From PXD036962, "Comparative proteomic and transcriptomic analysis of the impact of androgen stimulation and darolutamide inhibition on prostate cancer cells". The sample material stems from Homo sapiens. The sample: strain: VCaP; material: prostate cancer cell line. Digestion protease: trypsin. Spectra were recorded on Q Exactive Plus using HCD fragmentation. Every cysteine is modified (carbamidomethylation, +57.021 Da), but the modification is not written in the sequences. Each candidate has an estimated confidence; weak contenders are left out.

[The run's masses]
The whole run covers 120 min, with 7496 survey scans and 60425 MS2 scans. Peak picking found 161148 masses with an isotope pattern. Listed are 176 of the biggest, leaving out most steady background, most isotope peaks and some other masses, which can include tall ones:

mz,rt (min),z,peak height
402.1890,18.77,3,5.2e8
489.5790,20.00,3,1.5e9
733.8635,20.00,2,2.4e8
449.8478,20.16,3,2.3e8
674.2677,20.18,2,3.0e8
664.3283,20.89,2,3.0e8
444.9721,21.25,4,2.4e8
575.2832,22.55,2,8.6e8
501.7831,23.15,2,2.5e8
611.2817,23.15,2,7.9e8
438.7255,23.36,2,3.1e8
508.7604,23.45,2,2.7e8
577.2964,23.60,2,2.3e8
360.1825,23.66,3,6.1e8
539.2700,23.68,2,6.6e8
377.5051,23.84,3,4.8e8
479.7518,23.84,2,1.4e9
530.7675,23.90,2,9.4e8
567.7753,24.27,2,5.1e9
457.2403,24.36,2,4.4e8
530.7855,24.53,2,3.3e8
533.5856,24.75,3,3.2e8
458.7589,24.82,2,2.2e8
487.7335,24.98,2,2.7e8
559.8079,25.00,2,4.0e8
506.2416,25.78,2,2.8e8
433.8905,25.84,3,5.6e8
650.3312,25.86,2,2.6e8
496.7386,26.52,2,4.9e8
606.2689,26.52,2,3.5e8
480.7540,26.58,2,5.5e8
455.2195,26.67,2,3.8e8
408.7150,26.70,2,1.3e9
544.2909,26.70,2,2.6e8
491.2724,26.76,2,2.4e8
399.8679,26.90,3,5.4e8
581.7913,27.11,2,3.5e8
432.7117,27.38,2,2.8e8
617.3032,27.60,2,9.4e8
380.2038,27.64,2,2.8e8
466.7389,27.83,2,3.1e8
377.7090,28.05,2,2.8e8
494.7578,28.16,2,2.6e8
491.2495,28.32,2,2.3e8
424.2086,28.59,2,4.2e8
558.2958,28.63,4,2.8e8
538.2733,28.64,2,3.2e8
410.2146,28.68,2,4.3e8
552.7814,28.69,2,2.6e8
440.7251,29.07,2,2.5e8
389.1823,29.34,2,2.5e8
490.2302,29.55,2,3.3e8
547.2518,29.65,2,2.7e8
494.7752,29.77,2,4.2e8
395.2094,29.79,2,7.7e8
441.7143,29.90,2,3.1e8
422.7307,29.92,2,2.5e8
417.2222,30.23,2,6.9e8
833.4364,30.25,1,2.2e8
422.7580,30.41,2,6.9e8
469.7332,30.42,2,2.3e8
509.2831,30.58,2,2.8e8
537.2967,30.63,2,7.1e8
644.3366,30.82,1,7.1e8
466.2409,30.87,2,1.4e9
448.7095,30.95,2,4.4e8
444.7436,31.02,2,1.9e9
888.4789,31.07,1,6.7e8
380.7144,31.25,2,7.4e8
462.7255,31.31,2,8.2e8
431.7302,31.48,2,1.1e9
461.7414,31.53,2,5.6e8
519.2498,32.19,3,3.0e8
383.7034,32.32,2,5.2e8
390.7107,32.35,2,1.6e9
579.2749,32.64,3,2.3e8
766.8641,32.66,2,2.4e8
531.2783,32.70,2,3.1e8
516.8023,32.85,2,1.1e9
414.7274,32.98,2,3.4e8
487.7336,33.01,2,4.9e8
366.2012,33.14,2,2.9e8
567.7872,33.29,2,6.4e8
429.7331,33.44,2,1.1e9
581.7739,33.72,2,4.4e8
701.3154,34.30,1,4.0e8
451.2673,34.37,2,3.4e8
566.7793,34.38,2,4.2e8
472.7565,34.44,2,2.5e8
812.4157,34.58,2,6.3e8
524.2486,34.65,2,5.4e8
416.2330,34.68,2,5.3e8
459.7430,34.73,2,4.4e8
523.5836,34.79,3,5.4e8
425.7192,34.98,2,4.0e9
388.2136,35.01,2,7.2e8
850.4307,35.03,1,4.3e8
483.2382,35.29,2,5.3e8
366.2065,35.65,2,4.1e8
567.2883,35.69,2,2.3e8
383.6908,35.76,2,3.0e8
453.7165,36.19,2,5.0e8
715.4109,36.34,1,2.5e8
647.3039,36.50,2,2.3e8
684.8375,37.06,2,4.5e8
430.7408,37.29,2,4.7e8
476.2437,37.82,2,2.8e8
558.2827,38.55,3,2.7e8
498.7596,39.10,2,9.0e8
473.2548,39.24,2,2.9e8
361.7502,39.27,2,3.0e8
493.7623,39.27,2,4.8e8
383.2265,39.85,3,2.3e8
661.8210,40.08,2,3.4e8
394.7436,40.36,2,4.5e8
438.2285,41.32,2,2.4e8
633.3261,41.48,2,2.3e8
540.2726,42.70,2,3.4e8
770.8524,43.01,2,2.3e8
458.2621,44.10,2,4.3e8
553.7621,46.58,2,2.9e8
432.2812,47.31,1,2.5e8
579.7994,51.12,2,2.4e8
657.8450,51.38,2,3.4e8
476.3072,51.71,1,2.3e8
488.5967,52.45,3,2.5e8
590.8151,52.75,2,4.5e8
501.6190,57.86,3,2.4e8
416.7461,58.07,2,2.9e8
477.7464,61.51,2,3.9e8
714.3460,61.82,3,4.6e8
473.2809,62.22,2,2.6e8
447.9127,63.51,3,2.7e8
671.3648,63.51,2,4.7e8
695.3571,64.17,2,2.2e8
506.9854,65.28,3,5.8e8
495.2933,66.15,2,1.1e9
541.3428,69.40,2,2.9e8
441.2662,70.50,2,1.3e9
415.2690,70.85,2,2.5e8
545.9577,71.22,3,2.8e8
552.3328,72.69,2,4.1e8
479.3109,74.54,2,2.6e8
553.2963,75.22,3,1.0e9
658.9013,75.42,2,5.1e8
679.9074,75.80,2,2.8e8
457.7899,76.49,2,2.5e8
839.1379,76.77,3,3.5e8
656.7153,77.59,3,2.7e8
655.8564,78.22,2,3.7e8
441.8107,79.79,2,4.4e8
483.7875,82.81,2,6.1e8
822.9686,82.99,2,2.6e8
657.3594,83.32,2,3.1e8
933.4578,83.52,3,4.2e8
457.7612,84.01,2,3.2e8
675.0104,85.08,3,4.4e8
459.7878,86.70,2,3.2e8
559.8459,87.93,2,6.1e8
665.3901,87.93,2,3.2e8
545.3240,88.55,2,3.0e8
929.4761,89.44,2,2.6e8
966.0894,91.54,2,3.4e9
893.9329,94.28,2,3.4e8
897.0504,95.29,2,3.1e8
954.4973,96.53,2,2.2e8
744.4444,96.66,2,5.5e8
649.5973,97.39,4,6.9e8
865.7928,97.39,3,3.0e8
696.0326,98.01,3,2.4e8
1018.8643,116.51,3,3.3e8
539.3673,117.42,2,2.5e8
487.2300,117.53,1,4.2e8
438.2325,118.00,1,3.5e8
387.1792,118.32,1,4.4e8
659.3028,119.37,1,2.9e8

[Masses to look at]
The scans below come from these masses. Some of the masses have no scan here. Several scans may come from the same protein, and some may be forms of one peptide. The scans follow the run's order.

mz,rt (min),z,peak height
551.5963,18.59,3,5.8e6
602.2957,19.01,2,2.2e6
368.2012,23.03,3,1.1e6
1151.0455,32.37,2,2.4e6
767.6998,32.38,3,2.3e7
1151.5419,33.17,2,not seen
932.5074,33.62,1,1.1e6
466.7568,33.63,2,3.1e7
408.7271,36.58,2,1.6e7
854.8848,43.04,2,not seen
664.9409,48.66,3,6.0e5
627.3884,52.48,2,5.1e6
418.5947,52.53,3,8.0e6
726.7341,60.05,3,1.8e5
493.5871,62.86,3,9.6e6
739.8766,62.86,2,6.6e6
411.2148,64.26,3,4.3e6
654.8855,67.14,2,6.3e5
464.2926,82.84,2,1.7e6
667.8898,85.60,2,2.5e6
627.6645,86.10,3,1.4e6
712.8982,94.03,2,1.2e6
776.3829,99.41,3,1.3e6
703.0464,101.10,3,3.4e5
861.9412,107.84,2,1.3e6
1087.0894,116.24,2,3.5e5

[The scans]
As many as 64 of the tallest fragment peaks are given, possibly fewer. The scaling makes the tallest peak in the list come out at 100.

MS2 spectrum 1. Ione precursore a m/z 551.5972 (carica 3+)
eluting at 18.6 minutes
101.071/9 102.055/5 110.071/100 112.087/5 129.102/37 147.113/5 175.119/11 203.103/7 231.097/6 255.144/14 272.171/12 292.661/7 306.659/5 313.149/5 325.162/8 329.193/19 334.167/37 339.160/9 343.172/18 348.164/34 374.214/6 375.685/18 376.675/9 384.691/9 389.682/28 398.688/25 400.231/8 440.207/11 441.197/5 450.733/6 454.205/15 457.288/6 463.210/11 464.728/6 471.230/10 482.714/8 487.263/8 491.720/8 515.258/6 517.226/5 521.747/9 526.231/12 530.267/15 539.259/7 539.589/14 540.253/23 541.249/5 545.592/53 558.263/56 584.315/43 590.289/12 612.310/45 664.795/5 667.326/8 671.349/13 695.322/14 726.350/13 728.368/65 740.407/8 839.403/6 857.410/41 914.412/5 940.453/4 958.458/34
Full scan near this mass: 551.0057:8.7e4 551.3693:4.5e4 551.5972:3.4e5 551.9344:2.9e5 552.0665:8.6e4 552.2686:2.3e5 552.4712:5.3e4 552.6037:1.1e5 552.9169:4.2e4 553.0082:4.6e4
Proposed peptide: RADAGSHTEGSPSQPR
Estimated confidence: 0.99
Interpreted peaks:
110.071 imm H
728.368 y7
558.263 b6
545.592 precursor-H2O+++
584.315 y5
857.410 y8
348.164 b7++
958.458 y9
389.682 b8-H2O++
398.688 b8++
540.253 b6-H2O
343.172 b3
454.205 b5-NH3
530.267 a6
695.322 b7
255.144 y2-NH3
671.349 y6
272.171 y2
526.231 b11-H2O++
175.119 y1
463.210 b9++
471.230 b5
339.160 b7-H2O++
101.071 imm Q
325.162 b3-H2O
667.326 a7
482.714 b10-H2O++
491.720 b10++
487.263 y4
400.231 y3
292.661 y5++
203.103 int. TE-CO
539.259 y10-H2O++
839.403 y8-H2O
231.097 int. TE
102.055 imm E
313.149 int. PSQ
112.087 imm R-NH3
940.453 y9-H2O

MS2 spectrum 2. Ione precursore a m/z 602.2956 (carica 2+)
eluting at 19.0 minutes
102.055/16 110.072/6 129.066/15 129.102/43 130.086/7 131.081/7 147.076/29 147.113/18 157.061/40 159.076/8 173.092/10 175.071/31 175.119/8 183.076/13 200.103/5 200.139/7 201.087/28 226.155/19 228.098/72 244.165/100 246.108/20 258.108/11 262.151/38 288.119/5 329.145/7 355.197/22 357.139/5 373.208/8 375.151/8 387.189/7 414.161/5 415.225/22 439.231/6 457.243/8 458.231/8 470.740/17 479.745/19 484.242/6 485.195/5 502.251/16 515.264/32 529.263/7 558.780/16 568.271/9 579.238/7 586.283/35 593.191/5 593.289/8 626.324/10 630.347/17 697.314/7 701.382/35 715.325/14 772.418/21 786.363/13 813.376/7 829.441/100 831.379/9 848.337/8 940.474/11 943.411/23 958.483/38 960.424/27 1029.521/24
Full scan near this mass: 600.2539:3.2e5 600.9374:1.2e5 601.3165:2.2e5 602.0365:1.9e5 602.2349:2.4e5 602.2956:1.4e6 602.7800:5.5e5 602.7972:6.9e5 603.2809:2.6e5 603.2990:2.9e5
Proposed peptide: SSAEGAAKEEPK
Estimated confidence: 0.99
Interpreted peaks:
829.441 y8
244.165 y2
228.098 b3-H2O
129.102 y1-H2O
157.061 b2-H2O
958.483 y9
701.382 y6
515.264 y10++
175.071 b2
147.076 a2
201.087 int. AE
960.424 b10
1029.521 y10
355.197 y3-H2O
415.225 y8++
772.418 y7
246.108 b3
479.745 y9++
226.155 y2-H2O
147.113 y1
470.740 y9-H2O++
630.347 y5
558.780 y11++
102.055 imm E
502.251 y4
129.066 int. GA
183.076 int. AE-H2O
258.108 int. AEG
940.474 y9-H2O
173.092 int. AE-CO
831.379 b9
159.076 int. SA
373.208 y3
375.151 b4
593.289 precursor-H2O++
200.139 int. AK
329.145 int. AEGA
131.081 int. SA-CO
130.086 y1-NH3
387.189 int. KEE
813.376 b9-H2O
484.242 y4-H2O
288.119 int. SAE
485.195 b6-H2O
357.139 b4-H2O
414.161 b5-H2O
200.103 int. GAA

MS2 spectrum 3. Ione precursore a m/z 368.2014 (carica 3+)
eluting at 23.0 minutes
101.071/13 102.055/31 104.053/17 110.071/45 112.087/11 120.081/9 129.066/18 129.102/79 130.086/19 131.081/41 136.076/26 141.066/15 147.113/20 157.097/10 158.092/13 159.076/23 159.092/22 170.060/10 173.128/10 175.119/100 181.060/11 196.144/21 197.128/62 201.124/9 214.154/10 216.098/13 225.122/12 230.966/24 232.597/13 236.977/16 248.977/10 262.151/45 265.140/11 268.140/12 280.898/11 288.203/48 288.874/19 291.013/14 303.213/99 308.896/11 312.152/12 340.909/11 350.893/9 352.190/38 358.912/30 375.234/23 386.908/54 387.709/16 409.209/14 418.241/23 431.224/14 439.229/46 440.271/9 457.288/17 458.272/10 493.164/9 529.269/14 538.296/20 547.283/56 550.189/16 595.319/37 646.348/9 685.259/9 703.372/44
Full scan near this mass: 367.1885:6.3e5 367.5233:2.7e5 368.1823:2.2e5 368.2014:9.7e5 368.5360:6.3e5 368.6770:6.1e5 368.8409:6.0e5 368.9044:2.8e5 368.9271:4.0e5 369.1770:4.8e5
Proposed peptide: QLSAGVEDKR
Estimated confidence: 0.99
Interpreted peaks:
175.119 y1
303.213 y2
547.283 y4
439.229 b5-H2O
703.372 y6
352.190 y6++
102.055 imm E
418.241 y3
538.296 b6-H2O
387.709 y7++
431.224 y8++
529.269 y4-H2O
101.071 a1
216.098 int. SAG
158.092 y1-NH3
312.152 b3-NH3
225.122 b2-NH3
265.140 y4-H2O++
112.087 imm R-NH3
214.154 a2
646.348 y5

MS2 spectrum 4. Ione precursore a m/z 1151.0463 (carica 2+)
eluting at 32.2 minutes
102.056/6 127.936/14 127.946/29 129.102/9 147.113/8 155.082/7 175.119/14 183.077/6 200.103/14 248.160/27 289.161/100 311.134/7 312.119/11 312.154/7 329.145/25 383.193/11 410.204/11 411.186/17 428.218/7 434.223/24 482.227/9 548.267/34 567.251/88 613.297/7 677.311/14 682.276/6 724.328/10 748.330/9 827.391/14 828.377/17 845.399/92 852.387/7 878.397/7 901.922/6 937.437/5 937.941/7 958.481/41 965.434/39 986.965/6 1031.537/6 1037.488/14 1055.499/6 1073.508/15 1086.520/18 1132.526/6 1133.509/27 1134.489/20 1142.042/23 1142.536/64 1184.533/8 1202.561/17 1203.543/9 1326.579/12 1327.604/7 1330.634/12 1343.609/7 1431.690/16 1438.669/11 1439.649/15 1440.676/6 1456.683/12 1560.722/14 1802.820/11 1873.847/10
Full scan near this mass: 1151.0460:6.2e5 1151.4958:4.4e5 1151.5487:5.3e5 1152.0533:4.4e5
Proposed peptide: QAEVANQETKEDLPAENGETK
Estimated confidence: 0.99
Interpreted peaks:
845.399 y8
1142.536 precursor-NH3++
958.481 y9
548.267 y5
248.160 y2
329.145 b3
434.223 y4
1142.042 precursor-H2O++
828.377 y8-NH3
411.186 b4-NH3
1202.561 y11
1431.690 y13
1073.508 y10
1439.649 b13-NH3
200.103 b2
827.391 y8-H2O
677.311 y6
1560.722 y14
1326.579 b12-NH3
1330.634 y12
1456.683 b13
410.204 b4-H2O
312.119 b3-NH3
1802.820 y16
1438.669 b13-H2O
1873.847 y17
724.328 b7-NH3
129.102 y1-H2O
482.227 b5-NH3
1184.533 y11-H2O
147.113 y1
1343.609 b12
428.218 b4
937.941 y17++ iso1
852.387 b8-H2O
311.134 b3-H2O
613.297 b6
901.922 y16++
986.965 y18++
1055.499 y10-H2O
183.077 b2-NH3
102.056 imm E
937.437 y17++

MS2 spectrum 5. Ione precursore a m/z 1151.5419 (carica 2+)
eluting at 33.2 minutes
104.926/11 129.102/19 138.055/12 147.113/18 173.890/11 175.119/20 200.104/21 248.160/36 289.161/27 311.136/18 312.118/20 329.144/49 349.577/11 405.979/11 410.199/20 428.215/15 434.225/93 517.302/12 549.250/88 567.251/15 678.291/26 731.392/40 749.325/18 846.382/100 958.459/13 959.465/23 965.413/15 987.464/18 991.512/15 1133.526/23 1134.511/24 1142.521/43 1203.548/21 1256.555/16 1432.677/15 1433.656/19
Relative to scan 4, the neutral mass is about 0.99 Da heavier. The peaks in common include scan 4's b2, b3, b4, y1, y2 and y4. Shifted by that mass: that scan's y5 to 549.250, y6 to 678.291, y8 to 846.382, y9 to 959.465, y11 to 1203.548.
Proposed peptide: QAEVANQETKEDLPAEN(+0.98)GETK
Estimated confidence: 0.99
Interpreted peaks:
846.382 y8
434.225 y4
549.250 y5
329.144 b3
1142.521 precursor-H2O++
248.160 y2
678.291 y6
959.465 y9
1203.548 y11
200.104 b2
312.118 b3-NH3
410.199 b4-H2O
129.102 y1-H2O
987.464 y18++
749.325 y7
311.136 b3-H2O
147.113 y1
1432.677 y13
428.215 b4

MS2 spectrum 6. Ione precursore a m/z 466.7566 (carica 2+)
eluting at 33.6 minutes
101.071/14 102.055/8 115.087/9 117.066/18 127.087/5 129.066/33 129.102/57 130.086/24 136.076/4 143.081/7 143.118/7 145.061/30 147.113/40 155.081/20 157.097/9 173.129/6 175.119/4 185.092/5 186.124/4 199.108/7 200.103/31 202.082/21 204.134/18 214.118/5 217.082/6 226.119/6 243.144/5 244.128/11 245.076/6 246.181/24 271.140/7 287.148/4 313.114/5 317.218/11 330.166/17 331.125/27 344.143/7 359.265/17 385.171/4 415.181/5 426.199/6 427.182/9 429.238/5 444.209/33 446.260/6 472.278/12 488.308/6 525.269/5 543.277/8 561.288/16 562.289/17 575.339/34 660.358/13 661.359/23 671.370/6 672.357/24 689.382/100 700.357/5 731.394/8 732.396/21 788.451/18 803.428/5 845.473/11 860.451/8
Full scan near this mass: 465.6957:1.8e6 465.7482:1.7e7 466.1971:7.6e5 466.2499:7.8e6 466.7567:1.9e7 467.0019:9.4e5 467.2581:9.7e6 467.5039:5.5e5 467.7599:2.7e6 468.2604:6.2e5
Proposed peptide: SGVNSELVK
Estimated confidence: 0.99
Interpreted peaks:
689.382 y6
129.102 y1-H2O
147.113 y1
575.339 y5
444.209 int. NSEL
145.061 b2
331.125 int. NSE
130.086 y1-NH3
246.181 y2
672.357 y6-NH3
117.066 a2
788.451 y7
359.265 y3
330.166 int. SEL
845.473 y8
244.128 b3
102.055 imm E
271.140 int. GVN
488.308 y4
226.119 b3-H2O
671.370 y6-H2O
313.114 int. NSE-H2O

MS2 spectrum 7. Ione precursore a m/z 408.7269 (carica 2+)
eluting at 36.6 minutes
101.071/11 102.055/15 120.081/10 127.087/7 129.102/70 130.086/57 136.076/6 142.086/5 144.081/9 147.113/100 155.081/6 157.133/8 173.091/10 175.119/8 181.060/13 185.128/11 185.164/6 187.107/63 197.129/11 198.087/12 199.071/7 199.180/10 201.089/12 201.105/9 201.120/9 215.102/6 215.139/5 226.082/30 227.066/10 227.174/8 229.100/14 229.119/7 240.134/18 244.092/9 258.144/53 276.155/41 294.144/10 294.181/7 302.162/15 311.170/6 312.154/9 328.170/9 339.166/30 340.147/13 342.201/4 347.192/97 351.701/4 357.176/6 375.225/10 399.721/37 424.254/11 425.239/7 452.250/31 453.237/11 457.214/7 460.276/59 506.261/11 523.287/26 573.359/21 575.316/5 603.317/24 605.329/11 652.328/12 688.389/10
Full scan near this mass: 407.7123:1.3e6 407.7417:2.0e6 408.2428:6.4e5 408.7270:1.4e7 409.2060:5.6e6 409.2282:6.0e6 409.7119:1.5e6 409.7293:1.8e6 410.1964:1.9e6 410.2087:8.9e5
Proposed peptide: QDLLAEK
Estimated confidence: 0.99
Interpreted peaks:
147.113 y1
347.192 y3
129.102 y1-H2O
460.276 y4
130.086 y1-NH3
258.144 y2-H2O
276.155 y2
399.721 precursor-H2O++
452.250 b4-H2O
226.082 b2-H2O
339.166 b3-H2O
523.287 b5-H2O
573.359 y5
102.055 imm E
340.147 b3-NH3
652.328 b6-H2O
453.237 b4-NH3
185.128 int. LA
101.071 a1
688.389 y6
199.180 int. LL-CO
227.066 b2-NH3
244.092 b2
227.174 int. LL
157.133 int. LA-CO
229.119 int. DL
357.176 b3
342.201 int. DLL

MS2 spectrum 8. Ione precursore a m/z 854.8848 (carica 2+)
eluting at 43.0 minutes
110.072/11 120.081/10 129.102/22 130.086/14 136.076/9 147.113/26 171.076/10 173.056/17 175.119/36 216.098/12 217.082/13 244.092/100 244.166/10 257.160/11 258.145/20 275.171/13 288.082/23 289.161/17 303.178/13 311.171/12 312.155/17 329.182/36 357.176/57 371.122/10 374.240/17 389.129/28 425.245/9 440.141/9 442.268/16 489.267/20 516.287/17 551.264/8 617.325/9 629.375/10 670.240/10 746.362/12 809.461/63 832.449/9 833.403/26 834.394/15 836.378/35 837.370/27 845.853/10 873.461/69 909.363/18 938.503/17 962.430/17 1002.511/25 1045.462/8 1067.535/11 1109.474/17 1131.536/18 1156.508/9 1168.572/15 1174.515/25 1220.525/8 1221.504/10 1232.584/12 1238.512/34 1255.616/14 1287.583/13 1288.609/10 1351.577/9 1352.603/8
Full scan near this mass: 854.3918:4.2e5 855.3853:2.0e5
Proposed peptide: GDALIEM(+15.99)ESEQDVQK via the M+1 peak
Estimated confidence: 0.50
Could also be: anything else [0.50]
Interpreted peaks:
244.092 b3
357.176 b4
329.182 a4
1238.512 y10
833.403 y7
147.113 y1
1174.515 y10-CH4SO
129.102 y1-H2O
258.145 y2-NH3
489.267 y4
1109.474 y9
173.056 b2
374.240 y3
130.086 y1-NH3
275.171 y2
216.098 a3
746.362 y6
257.160 y2-H2O
1221.504 y10-NH3
617.325 y5

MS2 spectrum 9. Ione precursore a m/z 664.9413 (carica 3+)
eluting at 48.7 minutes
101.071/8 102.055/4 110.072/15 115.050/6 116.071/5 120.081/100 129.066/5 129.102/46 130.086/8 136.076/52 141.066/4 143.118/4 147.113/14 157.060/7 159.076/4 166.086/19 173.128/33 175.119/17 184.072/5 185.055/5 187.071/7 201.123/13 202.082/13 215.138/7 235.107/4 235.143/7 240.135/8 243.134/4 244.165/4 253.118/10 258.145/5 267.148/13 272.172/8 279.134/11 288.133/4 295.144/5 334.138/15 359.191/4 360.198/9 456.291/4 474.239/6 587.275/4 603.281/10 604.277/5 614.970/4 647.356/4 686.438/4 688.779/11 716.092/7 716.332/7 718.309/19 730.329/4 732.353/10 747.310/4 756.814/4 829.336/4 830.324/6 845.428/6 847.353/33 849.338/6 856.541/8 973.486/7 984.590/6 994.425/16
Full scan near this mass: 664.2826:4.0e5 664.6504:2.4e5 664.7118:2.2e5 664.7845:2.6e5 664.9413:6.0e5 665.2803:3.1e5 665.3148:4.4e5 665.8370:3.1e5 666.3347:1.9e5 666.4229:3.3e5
Proposed peptide: unassigned
Some peaks fit a peptide that may have been co-isolated: ADFFEDENGQR, 2+, precursor 664.28. Ions: y1 175.119, b2 187.071, b3 334.138, y3 360.198, y4 474.239, y5 603.281, y6 718.309, y7 847.353, y8 994.425

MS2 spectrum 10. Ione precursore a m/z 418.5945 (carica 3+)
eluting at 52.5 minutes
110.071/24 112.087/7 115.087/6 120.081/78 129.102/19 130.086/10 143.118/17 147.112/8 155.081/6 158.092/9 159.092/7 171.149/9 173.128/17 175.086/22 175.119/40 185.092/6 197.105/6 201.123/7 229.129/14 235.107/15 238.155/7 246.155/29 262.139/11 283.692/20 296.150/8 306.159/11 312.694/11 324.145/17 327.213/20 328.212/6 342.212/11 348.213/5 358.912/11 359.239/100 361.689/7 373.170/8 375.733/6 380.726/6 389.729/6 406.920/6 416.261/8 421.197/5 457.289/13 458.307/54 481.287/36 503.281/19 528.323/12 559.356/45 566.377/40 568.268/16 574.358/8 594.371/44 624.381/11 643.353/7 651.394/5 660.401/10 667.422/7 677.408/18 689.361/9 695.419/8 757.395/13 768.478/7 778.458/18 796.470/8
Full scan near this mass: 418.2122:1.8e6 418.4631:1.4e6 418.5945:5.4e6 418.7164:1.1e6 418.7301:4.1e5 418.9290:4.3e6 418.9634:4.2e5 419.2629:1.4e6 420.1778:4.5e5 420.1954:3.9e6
Proposed peptide: GIRPGLTTVLAR
Estimated confidence: 0.99
Interpreted peaks:
359.239 y3
458.307 y4
559.356 y5
594.371 b6
566.377 a6
175.119 y1
481.287 b5
246.155 y2
327.213 b3
677.408 b7-H2O
778.458 b8-H2O
173.128 int. TV-CO
143.118 a2
229.129 y2-NH3
342.212 y3-NH3
660.401 y6
158.092 y1-NH3
695.419 b7
796.470 b8
667.422 a7
112.087 imm R-NH3
201.123 int. TV
389.729 b8-H2O++
155.081 int. PG
348.213 b7++

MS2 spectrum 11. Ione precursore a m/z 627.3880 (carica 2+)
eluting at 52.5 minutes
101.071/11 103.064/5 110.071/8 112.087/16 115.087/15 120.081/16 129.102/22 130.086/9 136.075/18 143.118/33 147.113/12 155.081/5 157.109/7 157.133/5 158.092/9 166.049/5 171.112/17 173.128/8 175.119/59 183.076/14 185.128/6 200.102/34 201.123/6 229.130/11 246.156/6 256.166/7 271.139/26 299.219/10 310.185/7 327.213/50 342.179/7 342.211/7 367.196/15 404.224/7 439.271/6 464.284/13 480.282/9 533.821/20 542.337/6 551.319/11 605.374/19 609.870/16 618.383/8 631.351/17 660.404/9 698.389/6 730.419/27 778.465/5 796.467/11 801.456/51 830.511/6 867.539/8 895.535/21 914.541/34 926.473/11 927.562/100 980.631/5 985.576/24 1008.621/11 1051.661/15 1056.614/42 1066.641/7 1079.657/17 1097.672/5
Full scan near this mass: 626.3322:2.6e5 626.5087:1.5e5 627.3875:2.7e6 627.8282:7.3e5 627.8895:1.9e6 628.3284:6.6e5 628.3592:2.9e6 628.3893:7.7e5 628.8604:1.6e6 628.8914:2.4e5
The same neutral mass as scan 10, at another charge and at about the same time. The peaks in common include scan 10's b3, b8, y1, y2 and y6.
Proposed peptide: GIRPGLTTVLAR
Estimated confidence: 0.99
Interpreted peaks:
927.562 y9
175.119 y1
327.213 b3
143.118 a2
895.535 b9
533.821 y10-NH3++
1079.657 b11
171.112 b2
112.087 imm R-NH3
1051.661 a11
464.284 y9++
229.130 y2-NH3
796.467 b8
1008.621 b10
299.219 a3
158.092 y1-NH3
660.404 y6
867.539 a9
173.128 int. TV-CO
618.383 precursor-H2O++
342.211 y3-NH3
157.109 y1-H2O
1066.641 y10-NH3
310.185 b3-NH3
201.123 int. TV
246.156 y2
542.337 y10++
830.511 y8
185.128 int. LA
980.631 a10
155.081 int. PG
157.133 int. LA-CO
Probable co-eluting peptide: AQAALAVNISAAR, 2+, precursor 628.36. Ions: b2 200.102, b3 271.139, b4 342.179, y4 404.224, y6 631.351, y7 730.419, y8 801.456, y9 914.541, y10 985.576, y11 1056.614

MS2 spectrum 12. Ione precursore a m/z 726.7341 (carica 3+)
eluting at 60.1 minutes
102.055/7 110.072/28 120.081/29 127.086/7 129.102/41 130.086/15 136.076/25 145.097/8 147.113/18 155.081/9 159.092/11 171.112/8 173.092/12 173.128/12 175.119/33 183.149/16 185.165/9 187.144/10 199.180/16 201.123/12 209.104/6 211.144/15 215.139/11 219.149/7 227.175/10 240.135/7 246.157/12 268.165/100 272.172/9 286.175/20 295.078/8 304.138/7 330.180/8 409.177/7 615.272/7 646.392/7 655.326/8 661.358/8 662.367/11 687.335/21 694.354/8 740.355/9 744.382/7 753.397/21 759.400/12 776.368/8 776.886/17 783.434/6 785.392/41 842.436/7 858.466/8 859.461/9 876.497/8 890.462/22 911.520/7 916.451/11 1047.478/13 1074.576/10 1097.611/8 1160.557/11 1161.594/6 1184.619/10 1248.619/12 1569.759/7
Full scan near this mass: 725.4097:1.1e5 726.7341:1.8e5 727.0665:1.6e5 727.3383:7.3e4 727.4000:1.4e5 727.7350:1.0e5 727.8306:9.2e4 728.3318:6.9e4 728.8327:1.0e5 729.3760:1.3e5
Proposed peptide: ATILPLPSHSSVQM(+15.99)QNLVAR
Estimated confidence: 0.90
Interpreted peaks:
268.165 b3-H2O
785.392 y14++
175.119 y1
110.072 imm H
890.462 y16++
753.397 y14-CH4SO++
286.175 b3
776.886 y14-NH3++
246.157 y2
173.092 b2
1248.619 y11
1074.576 y9
155.081 b2-H2O
858.466 y16-CH4SO++
145.097 a2
1097.611 y10-CH4SO
1569.759 y14
1161.594 y10

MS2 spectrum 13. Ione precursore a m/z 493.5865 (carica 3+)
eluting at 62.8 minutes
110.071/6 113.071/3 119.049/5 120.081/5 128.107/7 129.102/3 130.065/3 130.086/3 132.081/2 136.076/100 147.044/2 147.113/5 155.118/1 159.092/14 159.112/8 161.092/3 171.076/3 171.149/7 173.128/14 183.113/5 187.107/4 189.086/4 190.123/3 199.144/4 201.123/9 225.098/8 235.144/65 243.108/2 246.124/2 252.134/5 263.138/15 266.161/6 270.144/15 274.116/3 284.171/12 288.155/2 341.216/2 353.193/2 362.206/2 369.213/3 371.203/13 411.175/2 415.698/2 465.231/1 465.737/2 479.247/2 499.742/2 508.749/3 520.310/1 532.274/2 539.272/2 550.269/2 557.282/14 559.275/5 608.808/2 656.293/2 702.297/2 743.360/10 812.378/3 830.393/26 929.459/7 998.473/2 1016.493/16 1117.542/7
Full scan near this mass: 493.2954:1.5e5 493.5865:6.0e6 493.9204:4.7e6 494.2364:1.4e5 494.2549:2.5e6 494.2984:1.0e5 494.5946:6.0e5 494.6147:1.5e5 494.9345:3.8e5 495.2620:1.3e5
Proposed peptide: YVVTSVSWWSHK
Estimated confidence: 0.99
Interpreted peaks:
136.076 imm Y
235.144 a2
830.393 y6
1016.493 y8
270.144 int. VTS-H2O
263.138 b2
159.092 imm W
557.282 y4
173.128 int. VT-CO
371.203 y3
284.171 y2
743.360 y5
201.123 int. VT
159.112 int. SV-CO
225.098 int. SH
929.459 y7
1117.542 y9
171.149 int. VV-CO
266.161 y2-H2O
110.071 imm H
183.113 int. VT-H2O
559.275 y9++
147.113 y1
199.144 int. VV
189.086 int. TS
187.107 int. SV
129.102 y1-H2O
171.076 int. TS-H2O
812.378 y6-H2O
508.749 y8++
161.092 int. TS-CO
130.086 y1-NH3
274.116 int. SW
246.124 int. SW-CO
415.698 y6++
411.175 int. WSH
550.269 y9-H2O++
288.155 int. VTS
353.193 y3-H2O
532.274 b5-H2O
362.206 b3
499.742 y8-H2O++
608.808 y10++
998.473 y8-H2O
539.272 y4-H2O
465.737 y7++ iso1
465.231 y7++

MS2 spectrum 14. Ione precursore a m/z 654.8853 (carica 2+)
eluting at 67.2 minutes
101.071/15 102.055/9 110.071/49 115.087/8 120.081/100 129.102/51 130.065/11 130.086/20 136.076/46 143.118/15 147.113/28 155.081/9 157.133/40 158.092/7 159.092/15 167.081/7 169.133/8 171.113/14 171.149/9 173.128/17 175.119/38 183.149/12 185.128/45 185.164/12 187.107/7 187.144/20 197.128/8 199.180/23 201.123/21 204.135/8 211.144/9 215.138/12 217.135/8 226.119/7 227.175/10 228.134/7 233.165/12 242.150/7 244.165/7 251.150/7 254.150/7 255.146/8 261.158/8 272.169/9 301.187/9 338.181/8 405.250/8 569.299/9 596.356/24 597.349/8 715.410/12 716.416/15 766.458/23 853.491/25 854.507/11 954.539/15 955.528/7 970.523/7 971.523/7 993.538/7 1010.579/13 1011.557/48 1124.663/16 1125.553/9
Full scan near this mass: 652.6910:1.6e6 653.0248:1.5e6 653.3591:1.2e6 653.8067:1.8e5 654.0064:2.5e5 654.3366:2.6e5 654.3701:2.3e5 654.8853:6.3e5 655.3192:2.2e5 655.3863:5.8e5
Proposed peptide: ALLGTSLGPGLGPR
Estimated confidence: 0.99
Interpreted peaks:
1011.557 y11
185.128 b2
157.133 a2
175.119 y1
853.491 y9
596.356 y6
766.458 y8
954.539 y10
272.169 y2
255.146 y2-NH3
228.134 int. GLG
993.538 y11-H2O
158.092 y1-NH3

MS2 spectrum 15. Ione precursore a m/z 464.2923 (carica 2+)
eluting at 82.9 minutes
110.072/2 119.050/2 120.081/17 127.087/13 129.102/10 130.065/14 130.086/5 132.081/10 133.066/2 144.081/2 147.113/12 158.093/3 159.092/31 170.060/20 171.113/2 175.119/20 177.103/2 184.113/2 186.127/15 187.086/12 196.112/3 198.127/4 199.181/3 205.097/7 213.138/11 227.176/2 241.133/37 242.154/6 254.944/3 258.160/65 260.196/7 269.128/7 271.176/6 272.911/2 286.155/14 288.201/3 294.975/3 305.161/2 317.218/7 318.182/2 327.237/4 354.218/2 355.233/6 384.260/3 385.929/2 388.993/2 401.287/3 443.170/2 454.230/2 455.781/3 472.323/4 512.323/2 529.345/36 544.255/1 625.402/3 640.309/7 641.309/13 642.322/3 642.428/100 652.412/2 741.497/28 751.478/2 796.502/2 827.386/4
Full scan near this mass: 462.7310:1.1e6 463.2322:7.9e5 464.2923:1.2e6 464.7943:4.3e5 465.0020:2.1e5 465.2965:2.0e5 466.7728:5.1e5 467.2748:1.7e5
Proposed peptide: WVLGALLR
Estimated confidence: 0.99
Interpreted peaks:
642.428 y6
258.160 a2
529.345 y5
159.092 imm W
741.497 y7
175.119 y1
286.155 b2
271.176 y2-NH3
355.233 int. LGAL
472.323 y4
158.093 y1-NH3
384.260 y3-NH3
401.287 y3
625.402 y6-NH3
199.181 int. LL-CO
288.201 y2
455.781 precursor-NH3++
171.113 int. LG
227.176 int. LL
512.323 y5-NH3

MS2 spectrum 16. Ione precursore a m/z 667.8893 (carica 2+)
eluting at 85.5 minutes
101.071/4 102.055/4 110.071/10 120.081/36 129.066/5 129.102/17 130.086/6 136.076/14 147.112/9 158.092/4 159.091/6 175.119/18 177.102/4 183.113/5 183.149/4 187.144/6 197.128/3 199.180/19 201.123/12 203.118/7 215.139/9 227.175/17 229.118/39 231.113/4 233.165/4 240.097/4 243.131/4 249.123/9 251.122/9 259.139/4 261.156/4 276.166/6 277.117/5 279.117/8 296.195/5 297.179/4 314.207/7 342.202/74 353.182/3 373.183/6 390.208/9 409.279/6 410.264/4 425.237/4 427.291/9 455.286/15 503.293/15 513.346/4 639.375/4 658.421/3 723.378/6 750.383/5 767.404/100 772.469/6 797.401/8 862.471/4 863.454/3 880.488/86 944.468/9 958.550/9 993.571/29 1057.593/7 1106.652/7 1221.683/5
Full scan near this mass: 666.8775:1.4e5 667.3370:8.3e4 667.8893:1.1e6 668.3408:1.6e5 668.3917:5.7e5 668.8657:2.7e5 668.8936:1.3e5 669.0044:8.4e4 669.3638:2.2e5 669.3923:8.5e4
Proposed peptide: LDLLITYLNTR
Estimated confidence: 0.99
Interpreted peaks:
767.404 y6
880.488 y7
342.202 b3
229.118 b2
993.571 y8
199.180 int. LL-CO
175.119 y1
227.175 int. LL
455.286 b4
503.293 y4
136.076 imm Y
201.123 a2
390.208 y3
427.291 a4
215.139 int. IT
1106.652 y9
314.207 a3
373.183 y3-NH3
187.144 int. IT-CO
276.166 y2
750.383 y6-NH3
1221.683 y10
158.092 y1-NH3
862.471 y7-H2O
259.139 y2-NH3
863.454 y7-NH3
197.128 int. IT-H2O

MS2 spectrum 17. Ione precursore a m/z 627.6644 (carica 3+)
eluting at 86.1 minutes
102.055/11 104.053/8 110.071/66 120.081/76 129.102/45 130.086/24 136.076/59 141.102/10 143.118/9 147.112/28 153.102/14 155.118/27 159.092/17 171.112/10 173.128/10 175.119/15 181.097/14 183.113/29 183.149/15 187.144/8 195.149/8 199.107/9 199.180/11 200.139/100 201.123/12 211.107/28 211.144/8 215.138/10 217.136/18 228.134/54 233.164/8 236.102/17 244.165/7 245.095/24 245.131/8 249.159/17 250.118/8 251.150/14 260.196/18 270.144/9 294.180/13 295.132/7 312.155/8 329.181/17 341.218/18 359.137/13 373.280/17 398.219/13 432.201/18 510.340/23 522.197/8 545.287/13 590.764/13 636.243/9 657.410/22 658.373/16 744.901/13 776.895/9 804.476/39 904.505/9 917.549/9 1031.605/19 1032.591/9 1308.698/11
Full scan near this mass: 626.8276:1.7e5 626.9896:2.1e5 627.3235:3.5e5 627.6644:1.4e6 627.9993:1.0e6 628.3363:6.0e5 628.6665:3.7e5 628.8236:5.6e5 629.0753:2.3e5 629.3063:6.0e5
Proposed peptide: NLTPM(+15.99)NYNIFFHLLK
Estimated confidence: 0.99
Interpreted peaks:
200.139 a2
120.081 imm F
110.071 imm H
136.076 imm Y
228.134 b2
129.102 y1-H2O
804.476 y6
211.107 b2-NH3
147.112 y1
130.086 y1-NH3
245.095 int. PM(+15.99)
510.340 y4
657.410 y5
1031.605 y8
260.196 y2
432.201 int. FFH
373.280 y3
329.181 b3
181.097 int. TP-H2O
251.150 int. HL
359.137 int. PM(+15.99)N
398.219 int. FHL
545.287 int. IFFH
744.901 y12-CH4SO++
1308.698 y10
171.112 int. TP-CO
215.138 int. LT
776.895 y12++
199.107 int. TP
636.243 int. PM(+15.99)NYN
917.549 y7
104.053 imm M
522.197 int. PM(+15.99)NY
312.155 b3-NH3
187.144 y3++

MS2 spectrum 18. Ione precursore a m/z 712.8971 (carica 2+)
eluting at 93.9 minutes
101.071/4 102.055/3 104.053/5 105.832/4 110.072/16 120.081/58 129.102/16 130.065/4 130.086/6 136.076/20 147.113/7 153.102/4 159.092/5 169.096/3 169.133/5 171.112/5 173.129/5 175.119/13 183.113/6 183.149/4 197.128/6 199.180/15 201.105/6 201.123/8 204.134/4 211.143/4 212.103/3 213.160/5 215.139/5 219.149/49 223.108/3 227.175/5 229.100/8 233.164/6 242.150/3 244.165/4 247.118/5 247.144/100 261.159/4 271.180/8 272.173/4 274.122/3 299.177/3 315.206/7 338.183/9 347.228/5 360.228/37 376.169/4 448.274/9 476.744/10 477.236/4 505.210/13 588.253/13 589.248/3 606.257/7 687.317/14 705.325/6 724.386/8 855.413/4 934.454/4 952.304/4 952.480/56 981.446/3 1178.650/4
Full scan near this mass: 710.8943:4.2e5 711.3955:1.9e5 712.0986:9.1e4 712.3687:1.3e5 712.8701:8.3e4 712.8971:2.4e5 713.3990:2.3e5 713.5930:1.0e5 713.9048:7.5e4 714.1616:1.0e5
Proposed peptide: FVLIPMFETVTK
Estimated confidence: 0.99
Interpreted peaks:
247.144 b2
120.081 imm F
952.480 y8
219.149 a2
360.228 b3
129.102 y1-H2O
199.180 int. LI-CO
505.210 int. PMFE
476.744 y8++
448.274 y4
229.100 int. PM
201.123 int. TV
724.386 y6
147.113 y1
606.257 int. PMFET
201.105 int. PM-CO
130.086 y1-NH3
183.113 int. TV-H2O
705.325 int. PMFETV
104.053 imm M
213.160 int. VL
173.129 int. TV-CO
347.228 y3
227.175 int. LI
1178.650 y10
183.149 int. IP-CO
376.169 int. PMF
477.236 int. FETV
211.143 int. IP
102.055 imm E

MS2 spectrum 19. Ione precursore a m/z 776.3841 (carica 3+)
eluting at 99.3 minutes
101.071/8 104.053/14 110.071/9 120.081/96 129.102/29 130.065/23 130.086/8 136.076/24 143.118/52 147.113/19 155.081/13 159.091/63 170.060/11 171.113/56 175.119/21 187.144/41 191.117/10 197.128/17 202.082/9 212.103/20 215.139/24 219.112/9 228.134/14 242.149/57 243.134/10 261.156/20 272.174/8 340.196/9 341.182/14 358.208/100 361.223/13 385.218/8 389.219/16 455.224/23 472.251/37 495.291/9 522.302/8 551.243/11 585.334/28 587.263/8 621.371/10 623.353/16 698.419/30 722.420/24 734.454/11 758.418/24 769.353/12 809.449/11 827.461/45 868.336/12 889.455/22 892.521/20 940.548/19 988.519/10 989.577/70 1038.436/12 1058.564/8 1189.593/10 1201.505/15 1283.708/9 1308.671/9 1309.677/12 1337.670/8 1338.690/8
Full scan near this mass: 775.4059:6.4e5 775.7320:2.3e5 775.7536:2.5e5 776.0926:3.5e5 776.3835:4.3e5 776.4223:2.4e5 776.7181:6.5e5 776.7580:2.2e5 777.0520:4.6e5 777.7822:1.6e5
Proposed peptide: GLAFIQDPDGYWIEILNPNK plus an aluminium ion in place of three protons (+23.958 Da), site not determined
Estimated confidence: 0.90
Interpreted peaks:
358.208 y3
120.081 imm F
159.091 imm W
242.149 b3
171.113 b2
143.118 a2
827.461 y7
472.251 y4
698.419 y6
129.102 y1-H2O
585.334 y5
215.139 int. IE-CO
136.076 imm Y
455.224 y4-NH3
261.156 y2
212.103 int. NP
940.548 y8
147.113 y1
389.219 b4
1201.505 b11
341.182 y3-NH3
228.134 int. LN
361.223 a4
1038.436 b10
809.449 y7-H2O
191.117 int. AF-CO
243.134 int. IE
340.196 y3-H2O
219.112 int. AF
101.071 imm Q
130.086 y1-NH3

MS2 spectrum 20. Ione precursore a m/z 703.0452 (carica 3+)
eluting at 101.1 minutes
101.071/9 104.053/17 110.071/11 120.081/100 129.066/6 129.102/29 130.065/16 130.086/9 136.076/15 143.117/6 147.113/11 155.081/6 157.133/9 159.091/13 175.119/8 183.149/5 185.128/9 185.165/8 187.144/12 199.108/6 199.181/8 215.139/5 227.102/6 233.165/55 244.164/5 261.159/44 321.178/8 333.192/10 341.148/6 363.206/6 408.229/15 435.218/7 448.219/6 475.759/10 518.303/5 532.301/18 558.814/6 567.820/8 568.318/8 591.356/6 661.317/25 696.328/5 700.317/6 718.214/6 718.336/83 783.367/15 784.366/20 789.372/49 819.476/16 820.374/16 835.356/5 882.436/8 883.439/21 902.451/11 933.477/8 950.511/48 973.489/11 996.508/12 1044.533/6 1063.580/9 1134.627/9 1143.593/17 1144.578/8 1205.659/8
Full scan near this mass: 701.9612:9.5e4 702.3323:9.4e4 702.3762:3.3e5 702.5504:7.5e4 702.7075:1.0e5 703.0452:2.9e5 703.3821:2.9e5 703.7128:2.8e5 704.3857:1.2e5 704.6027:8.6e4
Proposed peptide: QVHLLLDMLAAIAGPENSSK
Estimated confidence: 0.99
Interpreted peaks:
718.336 y7
789.372 y8
950.511 b8
129.102 y1-H2O
661.317 y6
532.301 b9++
104.053 imm M
819.476 b7
147.113 y1
110.071 imm H
902.451 y9
973.489 y10
475.759 b8++
130.086 y1-NH3
1063.580 b9
101.071 a1
185.128 int. LA
1134.627 b10
157.133 int. LA-CO
568.318 b10++ iso1
933.477 b8-NH3
1205.659 b11
567.820 b10++
321.178 y3
435.218 y4
558.814 b10-H2O++
341.148 int. PEN
700.317 y7-H2O
1044.533 y11
227.102 int. PE
129.066 int. AG
199.108 int. PE-CO
155.081 int. GP
591.356 b5

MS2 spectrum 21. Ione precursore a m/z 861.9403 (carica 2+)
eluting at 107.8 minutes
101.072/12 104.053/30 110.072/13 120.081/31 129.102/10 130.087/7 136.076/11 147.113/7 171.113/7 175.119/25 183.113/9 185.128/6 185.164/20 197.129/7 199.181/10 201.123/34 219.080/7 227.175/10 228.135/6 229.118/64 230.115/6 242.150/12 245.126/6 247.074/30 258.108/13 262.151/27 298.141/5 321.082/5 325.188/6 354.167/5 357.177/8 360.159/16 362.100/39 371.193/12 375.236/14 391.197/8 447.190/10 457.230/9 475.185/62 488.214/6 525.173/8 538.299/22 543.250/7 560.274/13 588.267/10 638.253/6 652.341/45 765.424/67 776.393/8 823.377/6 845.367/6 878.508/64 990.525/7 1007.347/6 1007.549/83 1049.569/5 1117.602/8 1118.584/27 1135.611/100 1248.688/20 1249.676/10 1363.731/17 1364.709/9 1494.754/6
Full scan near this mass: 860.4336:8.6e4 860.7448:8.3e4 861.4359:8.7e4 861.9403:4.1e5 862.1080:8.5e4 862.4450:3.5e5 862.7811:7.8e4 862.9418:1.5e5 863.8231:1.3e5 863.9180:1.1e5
Proposed peptide: LDMDIQEILNYISR
Estimated confidence: 0.99
Interpreted peaks:
1135.611 y9
1007.549 y8
765.424 y6
878.508 y7
229.118 b2
475.185 b4
652.341 y5
362.100 int. DMD
201.123 a2
104.053 imm M
247.074 int. DM
262.151 y2
1118.584 y9-NH3
175.119 y1
538.299 y4
1248.688 y10
1363.731 y11
360.159 b3
375.236 y3
258.108 int. QE
560.274 a5
242.150 int. IQ
101.072 imm Q
371.193 int. IQE
136.076 imm Y
227.175 int. IL
199.181 int. IL-CO
588.267 b5
447.190 a4
391.197 int. LNY
357.177 int. DIQ
1117.602 y9-H2O
219.080 int. DM-CO
990.525 y8-NH3
1494.754 y12
845.367 b7
245.126 y2-NH3
230.115 int. QE-CO
228.135 int. LN
488.214 int. MDIQ

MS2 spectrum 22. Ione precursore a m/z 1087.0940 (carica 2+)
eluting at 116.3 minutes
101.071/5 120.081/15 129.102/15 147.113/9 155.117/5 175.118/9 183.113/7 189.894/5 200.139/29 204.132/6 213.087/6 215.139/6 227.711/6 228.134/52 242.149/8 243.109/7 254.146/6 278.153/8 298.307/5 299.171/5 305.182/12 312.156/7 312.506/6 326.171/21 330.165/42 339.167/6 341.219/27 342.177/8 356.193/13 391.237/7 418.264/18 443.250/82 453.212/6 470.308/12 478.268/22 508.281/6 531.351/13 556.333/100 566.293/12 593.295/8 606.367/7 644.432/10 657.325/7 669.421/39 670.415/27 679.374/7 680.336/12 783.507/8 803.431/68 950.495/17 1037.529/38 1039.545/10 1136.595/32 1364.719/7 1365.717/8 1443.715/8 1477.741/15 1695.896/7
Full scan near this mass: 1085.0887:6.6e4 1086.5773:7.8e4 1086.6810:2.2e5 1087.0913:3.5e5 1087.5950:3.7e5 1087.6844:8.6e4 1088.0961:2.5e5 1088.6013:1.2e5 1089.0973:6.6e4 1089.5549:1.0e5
Proposed peptide: NLIQNLNNIVSFPLDSLMK
Estimated confidence: 0.99
Interpreted peaks:
803.431 y7
228.134 b2
1037.529 y9
1136.595 y10
200.139 a2
341.219 b3
478.268 y4
326.171 int. PLD
950.495 y8
120.081 imm F
129.102 y1-H2O
356.193 int. IQN
566.293 b5-NH3
147.113 y1
342.177 int. NLN
278.153 y2
593.295 y5
679.374 b6-NH3
1695.896 b15
391.237 y3
657.325 int. PLDSLM
101.071 imm Q

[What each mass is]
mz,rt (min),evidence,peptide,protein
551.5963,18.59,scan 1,RADAGSHTEGSPSQPR,CASZ1
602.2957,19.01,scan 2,SSAEGAAKEEPK,HMGN1
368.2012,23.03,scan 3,QLSAGVEDKR,PDE9A
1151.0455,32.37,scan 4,QAEVANQETKEDLPAENGETK,HMGN1
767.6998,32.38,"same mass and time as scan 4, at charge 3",QAEVANQETKEDLPAENGETK,HMGN1
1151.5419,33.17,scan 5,QAEVANQETKEDLPAEN(+0.98)GETK,HMGN1
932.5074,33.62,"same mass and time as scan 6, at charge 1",SGVNSELVK,DEK
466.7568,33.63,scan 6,SGVNSELVK,DEK
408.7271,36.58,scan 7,QDLLAEK,GNAS
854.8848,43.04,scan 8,GDALIEM(+15.99)ESEQDVQK via the M+1 peak (uncertain),"GRSF1, if the peptide is right"
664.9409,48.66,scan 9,unlabelled,-
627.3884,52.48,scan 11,GIRPGLTTVLAR,DNAJC11
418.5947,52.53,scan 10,GIRPGLTTVLAR,DNAJC11
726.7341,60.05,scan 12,ATILPLPSHSSVQM(+15.99)QNLVAR,CASZ1
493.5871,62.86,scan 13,YVVTSVSWWSHK,EIF3B
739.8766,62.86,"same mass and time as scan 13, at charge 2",YVVTSVSWWSHK,EIF3B
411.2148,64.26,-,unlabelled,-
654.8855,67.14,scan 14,ALLGTSLGPGLGPR,PEX6
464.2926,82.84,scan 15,WVLGALLR,GRSF1
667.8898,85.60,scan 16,LDLLITYLNTR,CASP8
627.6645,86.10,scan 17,NLTPM(+15.99)NYNIFFHLLK,TFB2M
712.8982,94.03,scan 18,FVLIPMFETVTK,PDE9A
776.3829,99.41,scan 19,"GLAFIQDPDGYWIEILNPNK, carrying an aluminium ion in place of three protons (+23.958 Da) at an undetermined site",GLO1
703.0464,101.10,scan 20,QVHLLLDMLAAIAGPENSSK,ATG2B
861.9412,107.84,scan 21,LDMDIQEILNYISR,INPPL1
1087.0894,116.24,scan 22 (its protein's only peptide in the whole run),NLIQNLNNIVSFPLDSLMK,ASAP3 (rests on one peptide)

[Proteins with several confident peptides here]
- Scans 1 and 12: 2 peptides of Zinc finger protein castor homolog 1 (CASZ1, Q86V15). These scans cover residues 47-62 and 289-308 of its 1759 residues.
- Scans 2, 4 and 5: 2 peptides of Non-histone chromosomal protein HMG-14 (HMGN1, P05114). These scans cover residues 7-18 and 62-82 of its 100 residues.
- Scans 3 and 18: 2 peptides of High affinity cGMP-specific 3',5'-cyclic phosphodiesterase 9A (PDE9A, O76083). These scans cover residues 85-94 and 519-530 of its 593 residues.